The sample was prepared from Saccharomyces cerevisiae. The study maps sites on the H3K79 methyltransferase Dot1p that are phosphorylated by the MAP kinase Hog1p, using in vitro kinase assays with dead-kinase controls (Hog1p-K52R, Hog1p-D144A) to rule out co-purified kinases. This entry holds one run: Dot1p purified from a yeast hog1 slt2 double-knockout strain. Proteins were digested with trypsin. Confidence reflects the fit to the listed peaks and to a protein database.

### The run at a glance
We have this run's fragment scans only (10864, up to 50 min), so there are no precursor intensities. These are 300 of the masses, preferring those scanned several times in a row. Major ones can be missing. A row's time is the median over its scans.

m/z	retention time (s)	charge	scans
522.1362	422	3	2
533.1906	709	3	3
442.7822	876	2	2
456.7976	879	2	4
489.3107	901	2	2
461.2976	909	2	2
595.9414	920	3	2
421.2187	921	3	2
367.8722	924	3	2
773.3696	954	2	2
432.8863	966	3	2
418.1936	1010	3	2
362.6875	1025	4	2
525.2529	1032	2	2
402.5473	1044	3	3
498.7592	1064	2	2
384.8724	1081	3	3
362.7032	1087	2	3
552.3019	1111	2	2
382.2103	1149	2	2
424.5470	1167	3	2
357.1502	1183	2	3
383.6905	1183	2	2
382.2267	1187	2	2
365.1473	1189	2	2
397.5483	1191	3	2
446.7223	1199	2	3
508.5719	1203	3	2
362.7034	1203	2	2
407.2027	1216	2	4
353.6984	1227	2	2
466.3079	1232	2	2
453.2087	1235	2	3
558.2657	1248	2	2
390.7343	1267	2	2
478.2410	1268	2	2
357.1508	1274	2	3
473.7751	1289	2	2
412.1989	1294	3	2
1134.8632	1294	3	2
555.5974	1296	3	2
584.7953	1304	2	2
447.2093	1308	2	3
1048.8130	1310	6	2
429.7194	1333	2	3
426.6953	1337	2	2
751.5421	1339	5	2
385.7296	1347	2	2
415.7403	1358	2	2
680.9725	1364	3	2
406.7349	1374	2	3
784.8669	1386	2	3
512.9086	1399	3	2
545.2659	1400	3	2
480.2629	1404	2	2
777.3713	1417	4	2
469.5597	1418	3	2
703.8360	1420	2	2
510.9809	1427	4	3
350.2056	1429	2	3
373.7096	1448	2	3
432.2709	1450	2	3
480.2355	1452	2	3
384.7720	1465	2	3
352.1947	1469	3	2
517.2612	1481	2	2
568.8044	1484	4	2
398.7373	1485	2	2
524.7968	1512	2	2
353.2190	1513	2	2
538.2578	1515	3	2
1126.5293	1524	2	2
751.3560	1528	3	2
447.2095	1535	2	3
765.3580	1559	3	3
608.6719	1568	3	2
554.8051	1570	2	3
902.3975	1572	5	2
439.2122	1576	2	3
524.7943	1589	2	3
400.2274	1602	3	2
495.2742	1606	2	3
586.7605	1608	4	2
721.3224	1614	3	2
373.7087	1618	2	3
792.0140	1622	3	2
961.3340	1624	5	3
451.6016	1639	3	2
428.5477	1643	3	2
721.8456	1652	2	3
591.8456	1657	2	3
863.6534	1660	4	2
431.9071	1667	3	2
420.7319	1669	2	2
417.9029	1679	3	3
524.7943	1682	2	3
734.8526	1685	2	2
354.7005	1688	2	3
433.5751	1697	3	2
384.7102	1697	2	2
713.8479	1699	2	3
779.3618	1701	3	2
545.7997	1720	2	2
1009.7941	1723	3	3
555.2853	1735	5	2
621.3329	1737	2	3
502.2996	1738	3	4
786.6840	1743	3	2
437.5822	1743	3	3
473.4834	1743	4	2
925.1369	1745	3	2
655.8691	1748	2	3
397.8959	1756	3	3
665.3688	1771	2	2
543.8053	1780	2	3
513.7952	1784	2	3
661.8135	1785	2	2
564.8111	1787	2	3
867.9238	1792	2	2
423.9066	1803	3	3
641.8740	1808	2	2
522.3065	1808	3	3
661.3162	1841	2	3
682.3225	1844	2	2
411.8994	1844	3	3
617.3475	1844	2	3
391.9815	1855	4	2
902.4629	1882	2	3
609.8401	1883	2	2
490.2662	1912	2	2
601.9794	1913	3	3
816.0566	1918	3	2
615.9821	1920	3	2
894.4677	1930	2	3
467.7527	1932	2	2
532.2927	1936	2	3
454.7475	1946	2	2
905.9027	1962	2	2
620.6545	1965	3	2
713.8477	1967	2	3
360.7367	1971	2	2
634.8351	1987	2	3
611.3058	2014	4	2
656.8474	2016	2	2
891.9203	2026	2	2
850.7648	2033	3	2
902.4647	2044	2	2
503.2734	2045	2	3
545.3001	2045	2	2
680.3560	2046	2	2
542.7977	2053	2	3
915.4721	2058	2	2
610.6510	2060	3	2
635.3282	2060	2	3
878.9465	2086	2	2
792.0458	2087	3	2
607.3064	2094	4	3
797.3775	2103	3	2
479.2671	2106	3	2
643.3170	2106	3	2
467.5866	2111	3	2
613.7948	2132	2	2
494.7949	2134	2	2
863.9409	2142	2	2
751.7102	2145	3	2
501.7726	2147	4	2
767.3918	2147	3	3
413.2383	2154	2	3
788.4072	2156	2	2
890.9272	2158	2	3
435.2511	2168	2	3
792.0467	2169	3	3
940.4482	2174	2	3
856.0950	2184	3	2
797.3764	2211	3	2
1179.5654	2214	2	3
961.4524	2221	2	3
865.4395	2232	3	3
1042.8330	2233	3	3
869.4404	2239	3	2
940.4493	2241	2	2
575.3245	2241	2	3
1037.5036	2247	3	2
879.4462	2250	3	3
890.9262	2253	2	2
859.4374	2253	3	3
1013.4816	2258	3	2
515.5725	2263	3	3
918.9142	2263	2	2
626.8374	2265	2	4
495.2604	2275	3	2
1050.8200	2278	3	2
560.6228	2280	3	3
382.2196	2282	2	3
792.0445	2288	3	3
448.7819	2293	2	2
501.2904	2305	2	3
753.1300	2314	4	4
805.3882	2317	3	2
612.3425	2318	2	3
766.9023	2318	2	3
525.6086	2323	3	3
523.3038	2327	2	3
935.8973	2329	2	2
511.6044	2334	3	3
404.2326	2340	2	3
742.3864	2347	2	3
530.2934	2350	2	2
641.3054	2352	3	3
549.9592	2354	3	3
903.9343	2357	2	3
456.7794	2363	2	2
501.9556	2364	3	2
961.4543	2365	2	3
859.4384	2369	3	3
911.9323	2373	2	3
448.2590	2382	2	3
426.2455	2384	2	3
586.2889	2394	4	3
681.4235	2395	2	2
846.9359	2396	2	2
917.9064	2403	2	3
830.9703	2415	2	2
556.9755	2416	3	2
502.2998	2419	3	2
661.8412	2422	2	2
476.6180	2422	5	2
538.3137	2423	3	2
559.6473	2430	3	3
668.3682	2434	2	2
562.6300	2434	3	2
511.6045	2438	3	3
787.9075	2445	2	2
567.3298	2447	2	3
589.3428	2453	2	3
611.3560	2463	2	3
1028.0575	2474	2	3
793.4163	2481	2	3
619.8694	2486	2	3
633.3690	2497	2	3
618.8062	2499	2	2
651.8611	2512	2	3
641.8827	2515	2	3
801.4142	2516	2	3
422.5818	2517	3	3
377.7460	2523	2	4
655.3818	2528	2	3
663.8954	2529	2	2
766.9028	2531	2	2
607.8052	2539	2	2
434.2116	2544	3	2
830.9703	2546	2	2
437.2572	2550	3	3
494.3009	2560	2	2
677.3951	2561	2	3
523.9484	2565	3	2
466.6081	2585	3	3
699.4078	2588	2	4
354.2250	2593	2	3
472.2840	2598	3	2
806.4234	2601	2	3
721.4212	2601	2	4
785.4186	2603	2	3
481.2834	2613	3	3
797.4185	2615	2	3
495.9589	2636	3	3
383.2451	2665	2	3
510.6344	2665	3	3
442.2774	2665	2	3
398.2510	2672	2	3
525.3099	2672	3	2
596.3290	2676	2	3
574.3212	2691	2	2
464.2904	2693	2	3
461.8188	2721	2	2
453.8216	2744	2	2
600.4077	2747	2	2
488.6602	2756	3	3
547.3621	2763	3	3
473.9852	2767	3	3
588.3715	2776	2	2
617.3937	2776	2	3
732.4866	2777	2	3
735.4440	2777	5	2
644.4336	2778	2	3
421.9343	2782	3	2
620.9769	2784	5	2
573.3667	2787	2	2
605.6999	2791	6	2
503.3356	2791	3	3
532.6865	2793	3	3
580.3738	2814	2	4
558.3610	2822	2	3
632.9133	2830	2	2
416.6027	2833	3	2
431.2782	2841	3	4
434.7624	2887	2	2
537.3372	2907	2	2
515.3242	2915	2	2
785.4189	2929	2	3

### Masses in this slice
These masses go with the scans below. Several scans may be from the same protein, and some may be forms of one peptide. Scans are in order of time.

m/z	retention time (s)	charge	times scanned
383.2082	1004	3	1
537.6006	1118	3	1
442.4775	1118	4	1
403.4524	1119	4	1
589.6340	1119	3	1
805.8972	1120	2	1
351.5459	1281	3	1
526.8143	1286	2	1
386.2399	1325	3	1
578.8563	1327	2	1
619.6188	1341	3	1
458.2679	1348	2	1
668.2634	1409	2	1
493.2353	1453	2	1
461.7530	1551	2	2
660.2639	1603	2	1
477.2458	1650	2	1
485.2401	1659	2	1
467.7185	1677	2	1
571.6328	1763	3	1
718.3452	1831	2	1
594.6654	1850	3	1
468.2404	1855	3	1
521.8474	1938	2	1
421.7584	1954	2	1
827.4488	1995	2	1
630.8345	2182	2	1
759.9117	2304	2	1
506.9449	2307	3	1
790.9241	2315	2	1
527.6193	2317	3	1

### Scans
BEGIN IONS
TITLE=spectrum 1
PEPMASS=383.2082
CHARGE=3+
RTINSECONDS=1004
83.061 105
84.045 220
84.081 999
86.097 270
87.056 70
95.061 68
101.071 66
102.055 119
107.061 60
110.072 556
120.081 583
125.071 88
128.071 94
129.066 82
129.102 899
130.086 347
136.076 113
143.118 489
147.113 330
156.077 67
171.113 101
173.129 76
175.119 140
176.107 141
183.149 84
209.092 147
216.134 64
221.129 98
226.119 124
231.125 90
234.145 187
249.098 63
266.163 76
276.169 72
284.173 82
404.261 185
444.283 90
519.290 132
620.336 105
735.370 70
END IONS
Fragment annotation: y1 147.113 | y2 284.173 | y5 735.370 | b2 171.113 | y1-H2O 129.102 | y1-NH3 130.086 | y2-H2O 266.163 | a2 143.118 | imm Q-NH3 84.045 | imm K-NH3 84.081 | imm N 87.056 | imm Q 101.071 | imm H 110.072
Ranked matches:
1) AVNKWHQHK (0.99)
Protein: RHO1 GDP-GTP exchange protein 2 (ROM2, P51862)

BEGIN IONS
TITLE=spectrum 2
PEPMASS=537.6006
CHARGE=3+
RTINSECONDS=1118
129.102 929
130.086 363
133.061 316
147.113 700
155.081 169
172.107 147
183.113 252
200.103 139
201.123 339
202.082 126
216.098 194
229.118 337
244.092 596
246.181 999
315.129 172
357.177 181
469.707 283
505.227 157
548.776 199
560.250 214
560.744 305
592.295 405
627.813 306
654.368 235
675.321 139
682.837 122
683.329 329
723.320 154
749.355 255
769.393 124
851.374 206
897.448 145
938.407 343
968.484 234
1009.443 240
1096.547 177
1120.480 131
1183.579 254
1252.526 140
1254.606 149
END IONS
Fragment annotation: y1 147.113 | y2 246.181 | y5 654.368 | y6 769.393 | y7 897.448 | y8 968.484 | y10 1096.547 | y10++ 548.776 | y11 1183.579 | y11++ 592.295 | y12 1254.606 | y12++ 627.813 | y14++ 749.355 | b2 229.118 | b3 357.177 | y1-H2O 129.102 | y1-NH3 130.086 | y13-H2O++ 682.837 | y13-NH3++ 683.329 | a2 201.123 | int(QA-CO) 172.107 | int(QA) 200.103 | int(ASG) 216.098 | int(DQ) 244.092 | int(DQA) 315.129
Ranked matches:
1) IDQASGAAQDRHDVK (0.99)
Protein: RHO1 GDP-GTP exchange protein 2 (ROM2, P51862)

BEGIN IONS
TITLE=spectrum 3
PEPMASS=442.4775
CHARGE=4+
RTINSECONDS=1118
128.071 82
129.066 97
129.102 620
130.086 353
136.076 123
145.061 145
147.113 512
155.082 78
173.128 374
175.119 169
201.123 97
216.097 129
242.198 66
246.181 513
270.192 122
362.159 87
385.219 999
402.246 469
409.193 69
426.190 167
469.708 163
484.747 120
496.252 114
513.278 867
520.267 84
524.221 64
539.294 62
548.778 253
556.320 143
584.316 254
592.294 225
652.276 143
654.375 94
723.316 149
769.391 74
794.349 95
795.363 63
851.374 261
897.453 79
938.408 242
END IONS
Relative to scan 2, the neutral mass is about 156.10 Da heavier. The peaks in common include that scan's y1, y2, y6, y7, y10++ and y11++. Shifted by that mass: that scan's b2 to 385.219 (b3 here), b3 to 513.278 (b4 here).
Fragment annotation: y1 147.113 | y2 246.181 | y6 769.391 | y7 897.453 | y8++ 484.747 | y9++ 520.267 | y10++ 548.778 | y11++ 592.294 | b2 270.192 | b3 385.219 | b4 513.278 | b5 584.316 | y1-H2O 129.102 | y1-NH3 130.086 | b4-NH3 496.252 | a2 242.198 | a5 556.320 | int(GA) 129.066 | int(SG) 145.061 | int(ASG) 216.097 | int(DRH) 409.193 | int(DRHD) 524.221
Ranked matches:
1) RIDQASGAAQDRHDVK (0.99)
Protein: RHO1 GDP-GTP exchange protein 2 (ROM2, P51862)

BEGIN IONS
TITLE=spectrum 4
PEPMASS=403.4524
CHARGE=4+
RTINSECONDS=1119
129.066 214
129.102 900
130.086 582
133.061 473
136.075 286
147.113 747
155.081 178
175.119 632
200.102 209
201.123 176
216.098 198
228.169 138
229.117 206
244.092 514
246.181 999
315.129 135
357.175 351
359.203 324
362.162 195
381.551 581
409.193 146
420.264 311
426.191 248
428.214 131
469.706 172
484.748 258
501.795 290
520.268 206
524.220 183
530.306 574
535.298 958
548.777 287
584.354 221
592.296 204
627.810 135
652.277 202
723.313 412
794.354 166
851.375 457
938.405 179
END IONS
The same neutral mass as scan 2, at another charge and at about the same time. Shared peaks include that scan's b2, b3, y1, y2, y10++, y11++ and y12++.
Fragment annotation: y1 147.113 | y2 246.181 | y8++ 484.748 | y9++ 520.268 | y10++ 548.777 | y11++ 592.296 | y12++ 627.810 | b2 229.117 | b3 357.175 | b4 428.214 | y1-H2O 129.102 | y1-NH3 130.086 | y2-H2O 228.169 | a2 201.123 | int(GAA) 200.102 | int(ASG) 216.098 | int(DQA) 315.129 | int(DRH) 409.193 | int(DRHD) 524.220
Ranked matches:
1) IDQASGAAQDRHDVK (0.99)
Protein: RHO1 GDP-GTP exchange protein 2 (ROM2, P51862)

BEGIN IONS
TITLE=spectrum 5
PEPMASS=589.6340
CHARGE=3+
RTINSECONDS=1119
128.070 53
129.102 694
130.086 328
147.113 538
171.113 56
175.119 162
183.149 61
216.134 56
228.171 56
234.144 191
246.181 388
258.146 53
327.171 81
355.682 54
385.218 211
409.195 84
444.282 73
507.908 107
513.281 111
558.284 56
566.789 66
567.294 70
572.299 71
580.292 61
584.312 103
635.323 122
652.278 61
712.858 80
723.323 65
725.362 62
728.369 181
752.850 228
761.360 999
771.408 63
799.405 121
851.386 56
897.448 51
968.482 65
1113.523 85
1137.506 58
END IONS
The same neutral mass as scan 3, at another charge and at about the same time. Recurring here: that scan's b3, b4, b5, y1, y2 and y7.
Fragment annotation: y1 147.113 | y2 246.181 | y7 897.448 | y8 968.482 | b3 385.218 | b4 513.281 | b5 584.312 | b7 728.369 | b8 799.405 | b11 1113.523 | b12++ 635.323 | b14++ 761.360 | y1-H2O 129.102 | y1-NH3 130.086 | y2-H2O 228.171 | b5-NH3 567.294 | b6-H2O++ 327.171 | b7-H2O++ 355.682 | b14-NH3++ 752.850 | a8 771.408 | int(DRH) 409.195
Ranked matches:
1) RIDQASGAAQDRHDVK (0.99)
Protein: RHO1 GDP-GTP exchange protein 2 (ROM2, P51862)

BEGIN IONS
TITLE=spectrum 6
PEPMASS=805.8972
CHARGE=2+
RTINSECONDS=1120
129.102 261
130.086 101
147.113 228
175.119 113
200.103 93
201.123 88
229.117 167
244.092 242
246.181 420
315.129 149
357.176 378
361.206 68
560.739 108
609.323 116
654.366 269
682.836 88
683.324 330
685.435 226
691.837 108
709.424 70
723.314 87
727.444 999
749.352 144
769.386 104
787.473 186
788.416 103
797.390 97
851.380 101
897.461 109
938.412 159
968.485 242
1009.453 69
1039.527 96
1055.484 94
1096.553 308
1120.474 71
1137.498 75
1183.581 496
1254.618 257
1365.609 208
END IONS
The same neutral mass as scan 2, in a different charge state and at about the same time. Shared peaks include scan 2's y5, y6, y7, y8, y10, y11, y12 and y14++.
Fragment annotation: y1 147.113 | y2 246.181 | y3 361.206 | y5 654.366 | y6 769.386 | y7 897.461 | y8 968.485 | y9 1039.527 | y10 1096.553 | y11 1183.581 | y12 1254.618 | y13++ 691.837 | y14++ 749.352 | b2 229.117 | b3 357.176 | b13 1365.609 | y1-H2O 129.102 | y1-NH3 130.086 | y13-H2O++ 682.836 | a2 201.123 | precursor-NH3++ 797.390 | int(QA) 200.103 | int(DQ) 244.092 | int(DQA) 315.129
Ranked matches:
1) IDQASGAAQDRHDVK (0.99)
Protein: RHO1 GDP-GTP exchange protein 2 (ROM2, P51862)

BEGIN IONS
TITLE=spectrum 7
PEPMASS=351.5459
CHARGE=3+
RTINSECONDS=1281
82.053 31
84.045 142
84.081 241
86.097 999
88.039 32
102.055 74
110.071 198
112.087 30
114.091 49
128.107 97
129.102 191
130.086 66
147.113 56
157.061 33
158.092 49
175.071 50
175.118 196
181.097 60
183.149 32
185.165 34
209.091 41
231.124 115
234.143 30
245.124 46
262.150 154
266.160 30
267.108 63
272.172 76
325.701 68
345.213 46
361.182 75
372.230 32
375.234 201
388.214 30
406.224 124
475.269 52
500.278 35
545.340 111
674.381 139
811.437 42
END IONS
Fragment annotation: y1 175.118 | y2 262.150 | y3 375.234 | y5 545.340 | y6 674.381 | y7 811.437 | y7++ 406.224 | y1-NH3 158.092 | y2-NH3 245.124 | int(KH) 266.160 | int(HE) 267.108 | imm E-H2O 84.045 | imm K-NH3 84.081 | imm L/I 86.097 | imm E 102.055 | imm H 110.071 | imm R-NH3 112.087
Ranked matches:
1) IKHEGLLSR (0.50)
2) IKHEGILSR (0.50)
Protein: RHO1 GDP-GTP exchange protein 2 (ROM2, P51862) (or a close relative)

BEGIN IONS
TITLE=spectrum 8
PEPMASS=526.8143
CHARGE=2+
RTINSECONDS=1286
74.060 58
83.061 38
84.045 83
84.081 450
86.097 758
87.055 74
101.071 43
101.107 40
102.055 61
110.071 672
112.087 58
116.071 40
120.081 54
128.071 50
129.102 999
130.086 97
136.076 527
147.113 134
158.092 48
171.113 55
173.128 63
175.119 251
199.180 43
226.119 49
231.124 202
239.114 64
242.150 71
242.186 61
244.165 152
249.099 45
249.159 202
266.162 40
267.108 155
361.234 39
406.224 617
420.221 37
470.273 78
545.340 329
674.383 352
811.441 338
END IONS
Fragment annotation: y1 175.119 | y5 545.340 | y6 674.383 | y7 811.441 | y7++ 406.224 | y8++ 470.273 | b2 242.186 | y1-NH3 158.092 | b3-H2O 361.234 | int(GL) 171.113 | int(HE-CO) 239.114 | int(HE-H2O) 249.099 | int(KH) 266.162 | int(HE) 267.108 | imm E-H2O 84.045 | imm K-NH3 84.081 | imm L/I 86.097 | imm K 101.107 | imm E 102.055 | imm H 110.071 | imm R-NH3 112.087
Ranked matches:
1) IKHEGLLSR (0.50)
2) IKHEGILSR (0.50)
Protein: RHO1 GDP-GTP exchange protein 2 (ROM2, P51862) (or a close relative)

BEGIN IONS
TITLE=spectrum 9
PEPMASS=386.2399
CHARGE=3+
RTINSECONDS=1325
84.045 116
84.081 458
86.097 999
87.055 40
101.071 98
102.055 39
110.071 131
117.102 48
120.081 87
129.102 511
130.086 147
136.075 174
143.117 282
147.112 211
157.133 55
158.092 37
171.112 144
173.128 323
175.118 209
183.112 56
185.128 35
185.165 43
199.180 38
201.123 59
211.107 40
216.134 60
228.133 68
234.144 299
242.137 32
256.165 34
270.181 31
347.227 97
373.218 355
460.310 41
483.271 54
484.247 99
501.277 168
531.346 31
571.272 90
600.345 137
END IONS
Fragment annotation: y1 147.112 | y2 234.144 | y3 347.227 | y4 460.310 | y5 531.346 | y1-H2O 129.102 | y1-NH3 130.086 | y2-H2O 216.134 | int(AAI) 256.165 | imm Q-NH3 84.045 | imm K-NH3 84.081 | imm L/I 86.097 | imm Q 101.071
Ranked matches:
1) IKQGQAAIISK (0.99)
Protein: RHO1 GDP-GTP exchange protein 2 (ROM2, P51862)
Likely co-fragmented peptide: GLVQPTR (2+, m/z 385.73): b2 171.112 | y1 175.118 | b3 270.181 | y3 373.218 | y4 501.277 | y5 600.345

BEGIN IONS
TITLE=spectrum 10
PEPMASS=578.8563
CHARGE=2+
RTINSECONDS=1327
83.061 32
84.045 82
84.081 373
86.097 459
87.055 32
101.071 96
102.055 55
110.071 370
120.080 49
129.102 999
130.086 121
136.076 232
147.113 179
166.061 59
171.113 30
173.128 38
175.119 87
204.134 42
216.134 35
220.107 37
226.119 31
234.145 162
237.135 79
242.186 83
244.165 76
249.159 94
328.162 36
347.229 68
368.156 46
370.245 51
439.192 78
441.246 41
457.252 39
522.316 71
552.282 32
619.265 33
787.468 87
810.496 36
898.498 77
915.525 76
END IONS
The same neutral mass as scan 9, in a different charge state and at about the same time. Recurring here: scan 9's y1, y2 and y3.
Fragment annotation: y1 147.113 | y2 234.145 | y3 347.229 | y8 787.468 | y9 915.525 | y10++ 522.316 | b2 242.186 | b3 370.245 | y1-H2O 129.102 | y1-NH3 130.086 | y2-H2O 216.134 | y9-NH3 898.498 | int(GQAA) 328.162 | imm Q-NH3 84.045 | imm K-NH3 84.081 | imm L/I 86.097 | imm Q 101.071
Ranked matches:
1) IKQGQAAIISK (0.99)
Protein: RHO1 GDP-GTP exchange protein 2 (ROM2, P51862)

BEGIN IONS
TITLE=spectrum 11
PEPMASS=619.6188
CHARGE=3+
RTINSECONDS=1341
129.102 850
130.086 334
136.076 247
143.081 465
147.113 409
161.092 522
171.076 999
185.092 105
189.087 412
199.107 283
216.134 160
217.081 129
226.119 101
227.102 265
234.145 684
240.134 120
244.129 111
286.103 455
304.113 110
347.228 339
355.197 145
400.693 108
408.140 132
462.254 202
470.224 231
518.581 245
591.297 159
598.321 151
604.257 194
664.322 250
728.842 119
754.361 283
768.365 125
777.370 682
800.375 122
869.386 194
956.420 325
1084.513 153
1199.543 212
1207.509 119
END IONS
Fragment annotation: y1 147.113 | y2 234.145 | y3 347.228 | y4 462.254 | y5 591.297 | y6 754.361 | y7 869.386 | y8 956.420 | y9 1084.513 | y10 1199.543 | y11++ 664.322 | y12++ 728.842 | y13++ 777.370 | y13+++ 518.581 | b2 189.087 | b3 304.113 | y1-H2O 129.102 | y1-NH3 130.086 | y2-H2O 216.134 | y13-H2O++ 768.365 | b2-H2O 171.076 | b3-H2O 286.103 | a2 161.092 | int(PE-CO) 199.107 | int(TD) 217.081 | int(PE) 227.102 | int(KD) 244.129 | int(PEK) 355.197 | int(DYE) 408.140 | int(DPEK) 470.224 | int(PEKDK) 598.321 | imm Y 136.076
Ranked matches:
1) STDPEKDKSDYEDLSK (0.99)
Protein: RHO1 GDP-GTP exchange protein 2 (ROM2, P51862)

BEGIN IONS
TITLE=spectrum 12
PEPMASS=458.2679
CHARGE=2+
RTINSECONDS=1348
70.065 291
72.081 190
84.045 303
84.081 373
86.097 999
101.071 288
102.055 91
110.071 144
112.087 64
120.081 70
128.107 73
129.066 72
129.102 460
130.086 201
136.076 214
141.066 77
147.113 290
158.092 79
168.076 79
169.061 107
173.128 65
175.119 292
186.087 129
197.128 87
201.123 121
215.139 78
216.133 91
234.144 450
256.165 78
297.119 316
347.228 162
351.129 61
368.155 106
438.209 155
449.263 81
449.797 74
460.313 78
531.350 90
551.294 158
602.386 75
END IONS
Compared with scan 9, this peptide measures about 241.18 Da lighter. Shared peaks include scan 9's y1, y2, y3, y4 and y5.
Fragment annotation: y1 147.113 | y2 234.144 | y3 347.228 | y4 460.313 | y5 531.350 | y6 602.386 | b2 186.087 | y1-H2O 129.102 | y1-NH3 130.086 | y2-H2O 216.133 | b2-H2O 168.076 | b2-NH3 169.061 | b3-NH3 297.119 | b4-NH3 368.155 | b5-H2O 438.209 | b6-H2O 551.294 | a1 101.071 | a2 158.092 | precursor-H2O++ 449.263 | int(IS-CO) 173.128 | int(IS) 201.123 | int(AAI) 256.165 | imm Q-NH3 84.045 | imm K-NH3 84.081 | imm L/I 86.097
Ranked matches:
1) QGQAAIISK (0.99)
Protein: RHO1 GDP-GTP exchange protein 2 (ROM2, P51862)

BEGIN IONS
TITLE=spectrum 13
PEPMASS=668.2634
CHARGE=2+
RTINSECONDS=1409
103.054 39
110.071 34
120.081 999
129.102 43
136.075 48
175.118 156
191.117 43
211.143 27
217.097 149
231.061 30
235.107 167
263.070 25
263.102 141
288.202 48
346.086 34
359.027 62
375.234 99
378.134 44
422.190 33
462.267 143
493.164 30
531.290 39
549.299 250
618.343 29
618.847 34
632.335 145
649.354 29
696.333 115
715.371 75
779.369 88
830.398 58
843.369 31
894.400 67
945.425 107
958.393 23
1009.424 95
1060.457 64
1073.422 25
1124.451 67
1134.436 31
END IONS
Fragment annotation: y1 175.118 | y2 288.202 | y3 375.234 | y4 462.267 | y5 549.299 | y6 696.333 | y7 843.369 | y7++ 422.190 | y8 958.393 | y9 1073.422 | b2 263.102 | y5-H2O 531.290 | y6-CH4SO 632.335 | y7-CH4SO 779.369 | y8-CH4SO 894.400 | y9-CH4SO 1009.424 | y10-CH4SO 1124.451 | a2 235.107 | int(DD) 231.061 | int(DM(ox)) 263.070 | int(DDD) 346.086 | imm F 120.081
Ranked matches:
1) FDDDM(ox)M(ox)SSSLR (0.99)
Protein: RHO1 GDP-GTP exchange protein 2 (ROM2, P51862)

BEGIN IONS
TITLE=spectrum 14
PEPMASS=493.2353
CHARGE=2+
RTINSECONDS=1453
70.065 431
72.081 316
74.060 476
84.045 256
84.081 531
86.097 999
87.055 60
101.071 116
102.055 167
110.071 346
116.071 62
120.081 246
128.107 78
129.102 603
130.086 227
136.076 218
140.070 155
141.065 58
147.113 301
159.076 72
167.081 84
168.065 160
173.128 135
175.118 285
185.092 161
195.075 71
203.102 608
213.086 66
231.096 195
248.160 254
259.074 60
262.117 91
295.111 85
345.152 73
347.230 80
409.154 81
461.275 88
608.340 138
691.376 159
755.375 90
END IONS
Fragment annotation: y1 147.113 | y2 248.160 | y3 347.230 | y4 461.275 | y5 608.340 | y6 755.375 | b2 231.096 | y1-H2O 129.102 | y1-NH3 130.086 | y6-CH4SO 691.376 | b2-H2O 213.086 | a1 74.060 | a2 203.102 | int(M(ox)FN) 409.154 | imm V 72.081 | imm E-H2O 84.045 | imm K-NH3 84.081 | imm N 87.055 | imm E 102.055 | imm F 120.081
Ranked matches:
1) TEM(ox)FNVTK (0.99)
Protein: RHO1 GDP-GTP exchange protein 2 (ROM2, P51862)

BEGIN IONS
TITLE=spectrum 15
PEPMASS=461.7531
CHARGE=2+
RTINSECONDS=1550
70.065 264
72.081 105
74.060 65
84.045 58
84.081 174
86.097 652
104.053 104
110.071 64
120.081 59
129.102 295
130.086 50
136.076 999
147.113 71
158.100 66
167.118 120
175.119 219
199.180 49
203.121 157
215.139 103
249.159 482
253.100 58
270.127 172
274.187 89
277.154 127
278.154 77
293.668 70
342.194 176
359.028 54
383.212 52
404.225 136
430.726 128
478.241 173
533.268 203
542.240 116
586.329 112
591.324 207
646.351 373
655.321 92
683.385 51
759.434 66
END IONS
Fragment annotation: y1 175.119 | y3 404.225 | y4 533.268 | y5 646.351 | y6 759.434 | b2 277.154 | a2 249.159 | imm T 74.060 | imm E-H2O 84.045 | imm L/I 86.097 | imm Y 136.076
Ranked matches:
1) YLIETQR (0.99)
Protein: RHO1 GDP-GTP exchange protein 2 (ROM2, P51862) (or a close relative)

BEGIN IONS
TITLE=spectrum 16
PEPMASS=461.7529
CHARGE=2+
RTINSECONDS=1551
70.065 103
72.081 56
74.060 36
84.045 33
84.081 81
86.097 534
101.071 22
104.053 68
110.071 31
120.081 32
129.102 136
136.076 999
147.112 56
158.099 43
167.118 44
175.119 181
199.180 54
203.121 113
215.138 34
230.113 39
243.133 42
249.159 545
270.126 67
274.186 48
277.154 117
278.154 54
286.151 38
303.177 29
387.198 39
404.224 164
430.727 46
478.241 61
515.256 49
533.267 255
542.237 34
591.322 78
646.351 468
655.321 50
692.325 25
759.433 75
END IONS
Same precursor as scan 15 and at about the same time. The peaks in common include scan 15's b2, y1, y3, y4, y5 and y6.
Fragment annotation: y1 175.119 | y2 303.177 | y3 404.224 | y4 533.267 | y5 646.351 | y6 759.433 | b2 277.154 | y2-NH3 286.151 | y3-NH3 387.198 | y4-H2O 515.256 | a2 249.159 | int(IE-CO) 215.138 | int(TQ) 230.113 | int(IE) 243.133 | imm T 74.060 | imm E-H2O 84.045 | imm L/I 86.097 | imm Q 101.071 | imm Y 136.076
Ranked matches:
1) YLIETQR (0.99)
Protein: RHO1 GDP-GTP exchange protein 2 (ROM2, P51862) (or a close relative)

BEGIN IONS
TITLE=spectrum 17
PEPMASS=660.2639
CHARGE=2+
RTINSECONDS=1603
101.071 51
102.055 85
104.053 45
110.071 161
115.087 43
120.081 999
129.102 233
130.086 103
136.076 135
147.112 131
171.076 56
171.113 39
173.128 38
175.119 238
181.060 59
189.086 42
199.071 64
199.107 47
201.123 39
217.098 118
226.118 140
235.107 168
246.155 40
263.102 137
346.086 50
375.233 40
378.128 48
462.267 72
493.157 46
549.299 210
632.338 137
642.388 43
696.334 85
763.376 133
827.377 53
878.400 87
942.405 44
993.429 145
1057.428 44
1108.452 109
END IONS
Compared with scan 13, this peptide measures about 16.00 Da lighter. The peaks in common include that scan's b2, y1, y3, y4, y5 and y6. Shifted by that mass: that scan's y7 to 827.377, y8 to 942.405, y9 to 1057.428.
Fragment annotation: y1 175.119 | y3 375.233 | y4 462.267 | y5 549.299 | y6 696.334 | y7 827.377 | y8 942.405 | y9 1057.428 | b2 263.102 | b3 378.128 | b4 493.157 | y6-CH4SO 632.338 | y7-CH4SO 763.376 | y8-CH4SO 878.400 | y9-CH4SO 993.429 | y10-CH4SO 1108.452 | a2 235.107 | int(SL-CO) 173.128 | int(SL) 201.123 | int(DDD) 346.086 | imm M 104.053 | imm F 120.081
Ranked matches:
1) FDDDMM(ox)SSSLR (0.95)
Protein: RHO1 GDP-GTP exchange protein 2 (ROM2, P51862)

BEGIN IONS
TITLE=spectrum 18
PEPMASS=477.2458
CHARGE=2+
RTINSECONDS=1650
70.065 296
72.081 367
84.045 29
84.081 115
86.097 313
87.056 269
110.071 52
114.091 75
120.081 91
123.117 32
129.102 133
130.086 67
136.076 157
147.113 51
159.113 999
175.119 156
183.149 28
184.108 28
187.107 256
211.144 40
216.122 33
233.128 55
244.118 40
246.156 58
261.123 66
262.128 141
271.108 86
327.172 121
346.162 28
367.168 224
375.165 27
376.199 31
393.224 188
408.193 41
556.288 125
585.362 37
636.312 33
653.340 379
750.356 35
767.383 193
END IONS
Fragment annotation: y1 175.119 | y2 246.156 | y3 393.224 | y4 556.288 | y5 653.340 | y5++ 327.172 | y6 767.383 | b2 187.107 | y3-NH3 376.199 | y5-NH3 636.312 | y6-NH3 750.356 | a2 159.113 | int(PY-CO) 233.128 | int(PY) 261.123 | int(NPY) 375.165 | int(PYF) 408.193 | imm P 70.065 | imm V 72.081 | imm N 87.056 | imm F 120.081 | imm Y 136.076
Ranked matches:
1) SVNPYFAR (0.99)
Protein: RHO1 GDP-GTP exchange protein 2 (ROM2, P51862)

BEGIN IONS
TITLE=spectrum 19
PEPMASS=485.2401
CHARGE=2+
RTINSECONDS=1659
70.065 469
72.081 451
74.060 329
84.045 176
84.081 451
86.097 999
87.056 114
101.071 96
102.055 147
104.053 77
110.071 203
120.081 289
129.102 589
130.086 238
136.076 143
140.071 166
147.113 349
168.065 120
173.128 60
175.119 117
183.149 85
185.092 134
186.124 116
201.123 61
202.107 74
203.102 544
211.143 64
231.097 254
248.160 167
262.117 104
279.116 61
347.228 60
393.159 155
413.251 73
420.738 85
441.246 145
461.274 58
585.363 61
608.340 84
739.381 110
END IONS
Compared with scan 14, this peptide measures about 15.99 Da lighter. The peaks in common include scan 14's b2, y1, y2, y3, y4 and y5. Moved by the same mass: scan 14's y6 to 739.381.
Fragment annotation: y1 147.113 | y2 248.160 | y3 347.228 | y4 461.274 | y5 608.340 | y6 739.381 | b2 231.097 | y1-H2O 129.102 | y1-NH3 130.086 | a1 74.060 | a2 203.102 | int(MFN) 393.159 | imm V 72.081 | imm E-H2O 84.045 | imm K-NH3 84.081 | imm N 87.056 | imm E 102.055 | imm M 104.053 | imm F 120.081
Ranked matches:
1) TEMFNVTK (0.99)
Protein: RHO1 GDP-GTP exchange protein 2 (ROM2, P51862)

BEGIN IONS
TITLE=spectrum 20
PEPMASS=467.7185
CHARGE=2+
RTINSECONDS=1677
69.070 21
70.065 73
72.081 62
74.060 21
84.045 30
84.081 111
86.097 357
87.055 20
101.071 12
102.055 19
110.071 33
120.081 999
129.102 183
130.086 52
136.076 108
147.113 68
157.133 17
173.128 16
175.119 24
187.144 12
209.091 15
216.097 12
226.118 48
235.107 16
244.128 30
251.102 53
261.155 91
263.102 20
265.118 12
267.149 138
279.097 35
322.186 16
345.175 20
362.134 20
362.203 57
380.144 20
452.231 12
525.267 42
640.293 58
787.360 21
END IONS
Fragment annotation: y1 147.113 | y2 261.155 | y3 362.203 | y4 525.267 | y5 640.293 | y6 787.360 | y1-H2O 129.102 | y1-NH3 130.086 | y2-NH3 244.128 | y3-NH3 345.175 | a2 267.149 | int(TN) 216.097 | int(FD-CO) 235.107 | int(DY-CO) 251.102 | int(FD) 263.102 | int(YT) 265.118 | int(DY) 279.097 | int(DYT-H2O) 362.134 | int(DYT) 380.144 | imm T 74.060 | imm K-NH3 84.081 | imm N 87.055 | imm F 120.081 | imm Y 136.076
Ranked matches:
1) FFDYTNK (0.99)
Protein: RHO1 GDP-GTP exchange protein 2 (ROM2, P51862)

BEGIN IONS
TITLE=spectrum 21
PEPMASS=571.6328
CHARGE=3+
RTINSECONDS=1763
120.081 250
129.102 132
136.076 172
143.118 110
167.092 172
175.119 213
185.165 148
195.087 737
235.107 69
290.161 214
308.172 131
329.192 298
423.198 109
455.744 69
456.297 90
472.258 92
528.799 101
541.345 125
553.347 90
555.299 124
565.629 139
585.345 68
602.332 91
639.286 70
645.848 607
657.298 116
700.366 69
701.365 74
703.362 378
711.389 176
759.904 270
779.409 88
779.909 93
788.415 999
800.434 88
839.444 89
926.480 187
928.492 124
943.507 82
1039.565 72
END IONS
Fragment annotation: y1 175.119 | y3 329.192 | y9 943.507 | y9++ 472.258 | y10++ 528.799 | y11++ 602.332 | y12++ 645.848 | y13++ 703.362 | y14++ 759.904 | y15++ 788.415 | b2 195.087 | b3 308.172 | b4 423.198 | b6 657.298 | y5-NH3 555.299 | y7-NH3 711.389 | y8-NH3 839.444 | y9-NH3 926.480 | y10-NH3 1039.565 | y15-H2O++ 779.409 | y15-NH3++ 779.909 | b3-H2O 290.161 | b6-H2O 639.286 | a2 167.092 | precursor-H2O+++ 565.629 | int(SF) 235.107 | imm F 120.081
Ranked matches:
1) HGIDSFLSQGVSRPGR (0.99)
Protein: RHO1 GDP-GTP exchange protein 2 (ROM2, P51862) (or a close relative)

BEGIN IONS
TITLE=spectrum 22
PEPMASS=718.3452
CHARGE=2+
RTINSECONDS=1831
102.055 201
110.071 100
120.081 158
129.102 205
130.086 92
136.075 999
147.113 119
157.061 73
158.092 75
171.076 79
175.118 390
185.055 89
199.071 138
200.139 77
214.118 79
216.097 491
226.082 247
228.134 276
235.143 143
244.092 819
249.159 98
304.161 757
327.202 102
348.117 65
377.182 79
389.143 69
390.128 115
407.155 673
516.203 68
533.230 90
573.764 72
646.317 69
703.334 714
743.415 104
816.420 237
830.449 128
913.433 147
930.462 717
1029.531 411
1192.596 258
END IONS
Fragment annotation: y1 175.118 | y2 304.161 | y4 533.230 | y5 646.317 | y6 703.334 | y7 816.420 | y8 930.462 | y9 1029.531 | y10 1192.596 | b2 244.092 | b3 407.155 | y1-NH3 158.092 | y4-NH3 516.203 | y8-NH3 913.433 | b2-H2O 226.082 | b3-H2O 389.143 | b3-NH3 390.128 | a2 216.097 | int(NL-CO) 200.139 | int(VN) 214.118 | int(NL) 228.134 | int(VNL) 327.202 | int(YVN) 377.182 | imm E 102.055 | imm Y 136.075
Ranked matches:
1) NEYVNLGLNDER (0.99)
Protein: RHO1 GDP-GTP exchange protein 2 (ROM2, P51862)

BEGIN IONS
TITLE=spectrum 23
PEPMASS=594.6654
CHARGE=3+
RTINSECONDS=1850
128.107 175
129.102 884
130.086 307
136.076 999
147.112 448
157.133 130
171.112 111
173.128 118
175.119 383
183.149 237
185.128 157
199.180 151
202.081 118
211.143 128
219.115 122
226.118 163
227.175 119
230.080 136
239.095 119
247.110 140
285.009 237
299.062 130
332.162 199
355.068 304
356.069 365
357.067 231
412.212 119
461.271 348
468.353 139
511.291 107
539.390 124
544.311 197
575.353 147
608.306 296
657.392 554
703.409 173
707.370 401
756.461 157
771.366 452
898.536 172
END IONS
Fragment annotation: y1 147.112 | y4 461.271 | y5 608.306 | y6 771.366 | b4 468.353 | b5 539.390 | b9 898.536 | y1-H2O 129.102 | y1-NH3 130.086 | y5-CH4SO 544.311 | y6-CH4SO 707.370 | imm Y 136.076
Ranked matches:
1) KLLIATNSGLYM(ox)SNIK (0.90)
Protein: RHO1 GDP-GTP exchange protein 2 (ROM2, P51862)

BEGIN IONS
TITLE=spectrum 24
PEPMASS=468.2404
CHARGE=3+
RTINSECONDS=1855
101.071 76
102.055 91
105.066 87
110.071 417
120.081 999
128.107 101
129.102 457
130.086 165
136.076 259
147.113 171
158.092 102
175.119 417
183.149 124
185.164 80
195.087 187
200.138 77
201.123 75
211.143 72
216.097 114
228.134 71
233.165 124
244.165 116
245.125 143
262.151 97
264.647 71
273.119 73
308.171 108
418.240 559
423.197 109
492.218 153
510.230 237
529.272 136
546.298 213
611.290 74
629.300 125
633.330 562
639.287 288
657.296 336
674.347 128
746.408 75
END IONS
Relative to scan 21, this peptide measures about 310.18 Da lighter. Shared peaks include that scan's b2, b3, b4, b6 and y1. Moved by the same mass: that scan's y9 to 633.330 (y6 here).
Fragment annotation: y1 175.119 | y2 262.151 | y4 418.240 | y5 546.298 | y6 633.330 | y7 746.408 | b2 195.087 | b3 308.171 | b4 423.197 | b5 510.230 | b6 657.296 | y1-NH3 158.092 | y2-NH3 245.125 | y5-NH3 529.272 | y5-H2O++ 264.647 | b5-H2O 492.218 | b6-H2O 639.287 | a6 629.300 | int(LS) 201.123 | int(SQ) 216.097 | int(SQG) 273.119 | imm Q 101.071 | imm H 110.071 | imm F 120.081
Ranked matches:
1) HGIDSFLSQGVSR (0.99)
Protein: RHO1 GDP-GTP exchange protein 2 (ROM2, P51862) (or a close relative)

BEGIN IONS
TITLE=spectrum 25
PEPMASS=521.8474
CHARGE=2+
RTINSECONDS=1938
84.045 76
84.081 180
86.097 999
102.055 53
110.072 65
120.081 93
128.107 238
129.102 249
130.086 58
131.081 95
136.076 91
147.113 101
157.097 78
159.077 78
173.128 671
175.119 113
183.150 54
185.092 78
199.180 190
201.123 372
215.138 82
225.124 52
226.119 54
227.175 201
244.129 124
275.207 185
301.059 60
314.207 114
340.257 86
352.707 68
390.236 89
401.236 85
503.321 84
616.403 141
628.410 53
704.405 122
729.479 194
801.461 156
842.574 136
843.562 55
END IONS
Fragment annotation: y1 147.113 | y2 275.207 | y3 390.236 | y4 503.321 | y5 616.403 | y6 729.479 | y7 842.574 | b2 201.123 | b3 314.207 | y1-H2O 129.102 | y1-NH3 130.086 | a2 173.128 | int(II-CO) 199.180 | int(II) 227.175 | int(DK) 244.129 | int(IIL) 340.257 | imm K-NH3 84.081 | imm L/I 86.097
Ranked matches:
1) SIILLIDKK (0.99)
Protein: RHO1 GDP-GTP exchange protein 2 (ROM2, P51862)

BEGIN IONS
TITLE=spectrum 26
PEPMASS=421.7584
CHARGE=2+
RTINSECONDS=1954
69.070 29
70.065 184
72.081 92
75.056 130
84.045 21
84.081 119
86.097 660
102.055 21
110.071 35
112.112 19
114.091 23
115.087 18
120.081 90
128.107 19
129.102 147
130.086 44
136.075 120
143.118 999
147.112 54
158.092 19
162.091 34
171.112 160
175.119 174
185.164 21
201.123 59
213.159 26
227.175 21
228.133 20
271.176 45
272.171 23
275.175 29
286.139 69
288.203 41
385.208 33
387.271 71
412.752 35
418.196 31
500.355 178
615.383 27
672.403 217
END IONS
Fragment annotation: y1 175.119 | y2 288.203 | y3 387.271 | y4 500.355 | y5 615.383 | y6 672.403 | b2 171.112 | b3 228.133 | y1-NH3 158.092 | y2-NH3 271.176 | a2 143.118 | precursor-H2O++ 412.752 | int(IV-CO) 185.164 | int(IV) 213.159 | int(IGD) 286.139 | int(GDIV) 385.208 | imm V 72.081 | imm L/I 86.097
Ranked matches:
1) GIGDIVLR (0.99)
Protein: RHO1 GDP-GTP exchange protein 2 (ROM2, P51862)

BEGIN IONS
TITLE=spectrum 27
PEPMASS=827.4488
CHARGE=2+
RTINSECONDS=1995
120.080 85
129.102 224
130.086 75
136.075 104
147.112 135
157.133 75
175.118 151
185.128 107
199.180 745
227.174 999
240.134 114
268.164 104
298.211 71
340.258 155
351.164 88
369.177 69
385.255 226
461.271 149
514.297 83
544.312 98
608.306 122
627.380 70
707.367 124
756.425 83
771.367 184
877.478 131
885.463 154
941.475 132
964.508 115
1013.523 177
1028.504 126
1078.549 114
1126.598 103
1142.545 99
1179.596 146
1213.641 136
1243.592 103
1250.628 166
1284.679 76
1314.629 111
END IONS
Relative to scan 23, this peptide measures about 128.09 Da lighter. Shared peaks include that scan's y1, y4, y5 and y6. Shifted by that mass: that scan's b4 to 340.258 (b3 here).
Fragment annotation: y1 147.112 | y4 461.271 | y5 608.306 | y6 771.367 | y8 941.475 | y9 1028.504 | y10 1142.545 | y11 1243.592 | y12 1314.629 | b2 227.174 | b3 340.258 | y1-H2O 129.102 | y1-NH3 130.086 | y6-CH4SO 707.367 | y8-CH4SO 877.478 | y9-CH4SO 964.508 | y10-CH4SO 1078.549 | y11-CH4SO 1179.596 | y12-CH4SO 1250.628 | a2 199.180 | int(IA-CO) 157.133 | int(IA) 185.128 | int(LIA) 298.211 | imm Y 136.075
Ranked matches:
1) LLIATNSGLYM(ox)SNIK (0.99)
Protein: RHO1 GDP-GTP exchange protein 2 (ROM2, P51862)

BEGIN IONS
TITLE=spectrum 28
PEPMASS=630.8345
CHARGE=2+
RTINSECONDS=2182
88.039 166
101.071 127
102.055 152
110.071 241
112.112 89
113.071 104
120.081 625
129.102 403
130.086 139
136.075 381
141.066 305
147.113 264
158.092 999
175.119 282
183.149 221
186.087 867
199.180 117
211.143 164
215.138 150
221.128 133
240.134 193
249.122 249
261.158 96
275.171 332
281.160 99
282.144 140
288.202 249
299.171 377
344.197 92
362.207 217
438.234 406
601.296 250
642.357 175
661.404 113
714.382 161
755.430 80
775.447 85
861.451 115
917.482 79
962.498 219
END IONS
Fragment annotation: y1 147.113 | y3 275.171 | y4 438.234 | y5 601.296 | y6 714.382 | y7 861.451 | y8 962.498 | b2 186.087 | b3 299.171 | y1-H2O 129.102 | y1-NH3 130.086 | b3-H2O 281.160 | b3-NH3 282.144 | b6-H2O 642.357 | a2 158.092 | int(IT) 215.138 | int(TF-CO) 221.128 | int(TF) 249.122 | int(FL) 261.158 | int(ITF-H2O) 344.197 | int(ITF) 362.207 | imm F 120.081 | imm Y 136.075
Ranked matches:
1) NAITFLYYGAK (0.99)
Protein: RHO1 GDP-GTP exchange protein 2 (ROM2, P51862)

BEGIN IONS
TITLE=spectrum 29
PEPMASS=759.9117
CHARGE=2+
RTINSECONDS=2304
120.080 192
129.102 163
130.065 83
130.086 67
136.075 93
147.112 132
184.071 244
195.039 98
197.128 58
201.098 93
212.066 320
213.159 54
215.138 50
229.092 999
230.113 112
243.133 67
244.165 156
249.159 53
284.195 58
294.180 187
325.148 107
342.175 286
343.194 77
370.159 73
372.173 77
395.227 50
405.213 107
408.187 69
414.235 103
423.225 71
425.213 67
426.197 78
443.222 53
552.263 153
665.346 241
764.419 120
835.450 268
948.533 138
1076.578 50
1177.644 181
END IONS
Fragment annotation: y1 147.112 | y2 294.180 | y3 423.225 | y4 552.263 | y5 665.346 | y6 764.419 | y7 835.450 | y8 948.533 | y10 1177.644 | b2 229.092 | b3 342.175 | b4 443.222 | y1-H2O 129.102 | y1-NH3 130.086 | y3-H2O 405.213 | b2-NH3 212.066 | b3-NH3 325.148 | b4-H2O 425.213 | b4-NH3 426.197 | a2 201.098 | int(IT-H2O) 197.128 | int(VL) 213.159 | int(IT) 215.138 | int(TQ) 230.113 | int(LE) 243.133 | int(IAV) 284.195 | int(ITQ) 343.194 | int(LEE) 372.173 | int(TQIA) 414.235 | imm F 120.080
Ranked matches:
1) NNITQIAVLEEFK (0.99)
Protein: RHO1 GDP-GTP exchange protein 2 (ROM2, P51862)

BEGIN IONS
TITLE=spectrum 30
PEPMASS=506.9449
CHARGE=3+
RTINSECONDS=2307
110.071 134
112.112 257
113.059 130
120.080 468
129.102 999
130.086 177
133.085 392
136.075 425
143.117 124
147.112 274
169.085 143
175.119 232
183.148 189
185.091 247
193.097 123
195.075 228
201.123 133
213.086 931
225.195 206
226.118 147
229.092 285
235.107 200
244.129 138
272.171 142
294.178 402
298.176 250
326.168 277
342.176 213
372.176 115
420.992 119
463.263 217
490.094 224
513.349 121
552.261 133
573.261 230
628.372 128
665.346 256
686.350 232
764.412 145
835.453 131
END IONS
The same neutral mass as scan 29, in a different charge state and at about the same time. Recurring here: scan 29's b2, b3, y1, y2, y4, y5, y6 and y7.
Fragment annotation: y1 147.112 | y2 294.178 | y4 552.261 | y5 665.346 | y6 764.412 | y7 835.453 | b2 229.092 | b3 342.176 | y1-H2O 129.102 | y1-NH3 130.086 | int(LEE) 372.176 | imm F 120.080
Ranked matches:
1) NNITQIAVLEEFK (0.99)
Protein: RHO1 GDP-GTP exchange protein 2 (ROM2, P51862)

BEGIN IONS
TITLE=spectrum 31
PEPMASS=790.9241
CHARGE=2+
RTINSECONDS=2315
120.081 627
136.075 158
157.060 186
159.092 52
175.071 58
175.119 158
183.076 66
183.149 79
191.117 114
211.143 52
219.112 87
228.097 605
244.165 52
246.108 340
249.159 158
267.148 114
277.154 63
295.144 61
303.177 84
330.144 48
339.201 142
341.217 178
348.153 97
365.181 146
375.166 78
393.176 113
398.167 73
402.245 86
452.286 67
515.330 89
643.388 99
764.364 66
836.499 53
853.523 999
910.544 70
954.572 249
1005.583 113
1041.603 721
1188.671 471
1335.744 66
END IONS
Fragment annotation: y1 175.119 | y2 303.177 | y3 402.245 | y4 515.330 | y5 643.388 | y7 853.523 | y8 954.572 | y9 1041.603 | y10 1188.671 | y11 1335.744 | b2 175.071 | b3 246.108 | b4 393.176 | y7-NH3 836.499 | b2-H2O 157.060 | b3-H2O 228.097 | b4-H2O 375.166 | a4 365.181 | int(PI-CO) 183.149 | int(AF-CO) 191.117 | int(PI) 211.143 | int(AF) 219.112 | int(FF-CO) 267.148 | int(FF) 295.144 | int(PIQ) 339.201 | int(QLV) 341.217 | int(PIQL) 452.286 | imm F 120.081
Ranked matches:
1) SSAFFSTPIQLVQR (0.99)
Protein: RHO1 GDP-GTP exchange protein 2 (ROM2, P51862)

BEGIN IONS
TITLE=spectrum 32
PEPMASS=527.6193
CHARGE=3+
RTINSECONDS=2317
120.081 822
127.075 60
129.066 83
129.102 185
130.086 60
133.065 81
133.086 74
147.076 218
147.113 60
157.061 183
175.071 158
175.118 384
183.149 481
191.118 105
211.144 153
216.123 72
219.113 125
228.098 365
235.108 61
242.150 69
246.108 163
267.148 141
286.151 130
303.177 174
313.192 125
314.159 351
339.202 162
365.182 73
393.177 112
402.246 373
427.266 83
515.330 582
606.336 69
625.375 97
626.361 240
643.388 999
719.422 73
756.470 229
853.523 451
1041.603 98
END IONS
Same neutral mass as scan 31, in a different charge state and at about the same time. Shared peaks include scan 31's b4, y1, y2, y3, y4, y5, y7 and y9.
Fragment annotation: y1 175.118 | y2 303.177 | y3 402.246 | y4 515.330 | y5 643.388 | y6 756.470 | y7 853.523 | y7++ 427.266 | y9 1041.603 | b2 175.071 | b3 246.108 | b4 393.177 | y2-NH3 286.151 | y5-NH3 626.361 | b2-H2O 157.061 | b3-H2O 228.098 | a2 147.076 | a4 365.182 | int(PI-CO) 183.149 | int(AF-CO) 191.118 | int(PI) 211.144 | int(AF) 219.113 | int(FS) 235.108 | int(IQ) 242.150 | int(PIQ) 339.202 | imm F 120.081
Ranked matches:
1) SSAFFSTPIQLVQR (0.99)
Protein: RHO1 GDP-GTP exchange protein 2 (ROM2, P51862)

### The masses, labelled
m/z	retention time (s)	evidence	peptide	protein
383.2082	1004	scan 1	AVNKWHQHK	ROM2
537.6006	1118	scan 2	IDQASGAAQDRHDVK	ROM2
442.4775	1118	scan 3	RIDQASGAAQDRHDVK	ROM2
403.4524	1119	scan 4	IDQASGAAQDRHDVK	ROM2
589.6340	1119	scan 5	RIDQASGAAQDRHDVK	ROM2
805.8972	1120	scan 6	IDQASGAAQDRHDVK	ROM2
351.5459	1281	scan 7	IKHEGLLSR (I or L uncertain)	ROM2 (or a close relative)
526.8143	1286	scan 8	IKHEGLLSR (I or L uncertain)	ROM2 (or a close relative)
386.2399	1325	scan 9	IKQGQAAIISK	ROM2
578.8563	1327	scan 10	IKQGQAAIISK	ROM2
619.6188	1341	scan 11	STDPEKDKSDYEDLSK	ROM2
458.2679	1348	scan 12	QGQAAIISK	ROM2
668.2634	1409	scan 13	FDDDM(ox)M(ox)SSSLR	ROM2
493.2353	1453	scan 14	TEM(ox)FNVTK	ROM2
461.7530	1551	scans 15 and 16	YLIETQR	ROM2 (or a close relative)
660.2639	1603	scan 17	FDDDMM(ox)SSSLR	ROM2
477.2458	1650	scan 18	SVNPYFAR	ROM2
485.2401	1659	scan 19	TEMFNVTK	ROM2
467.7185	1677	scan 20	FFDYTNK	ROM2
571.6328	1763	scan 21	HGIDSFLSQGVSRPGR	ROM2 (or a close relative)
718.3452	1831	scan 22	NEYVNLGLNDER	ROM2
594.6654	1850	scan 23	KLLIATNSGLYM(ox)SNIK	ROM2
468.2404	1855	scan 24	HGIDSFLSQGVSR	ROM2 (or a close relative)
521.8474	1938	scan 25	SIILLIDKK	ROM2
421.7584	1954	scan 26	GIGDIVLR	ROM2
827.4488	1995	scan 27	LLIATNSGLYM(ox)SNIK	ROM2
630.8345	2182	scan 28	NAITFLYYGAK	ROM2
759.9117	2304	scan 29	NNITQIAVLEEFK	ROM2
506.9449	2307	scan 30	NNITQIAVLEEFK	ROM2
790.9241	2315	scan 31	SSAFFSTPIQLVQR	ROM2
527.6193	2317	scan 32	SSAFFSTPIQLVQR	ROM2

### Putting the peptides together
- Scans 1, 2, 3, 4, 5, 6, 7, 8, 9, 10, 11, 12, 13, 14, 15, 16, 17, 18, 19, 20, 21, 22, 23, 24, 25, 26, 27, 28, 29, 30, 31 and 32: 22 peptides of RHO1 GDP-GTP exchange protein 2 (ROM2, P51862). These scans cover residues 737-744, 764-805, 816-831, 842-857, 867-878, 881-889, 919-927, 975-985, 1007-1025, 1030-1036, 1048-1063 and 1074-1109 of its 1356 residues. 4 of the peptides could also come from a close relative.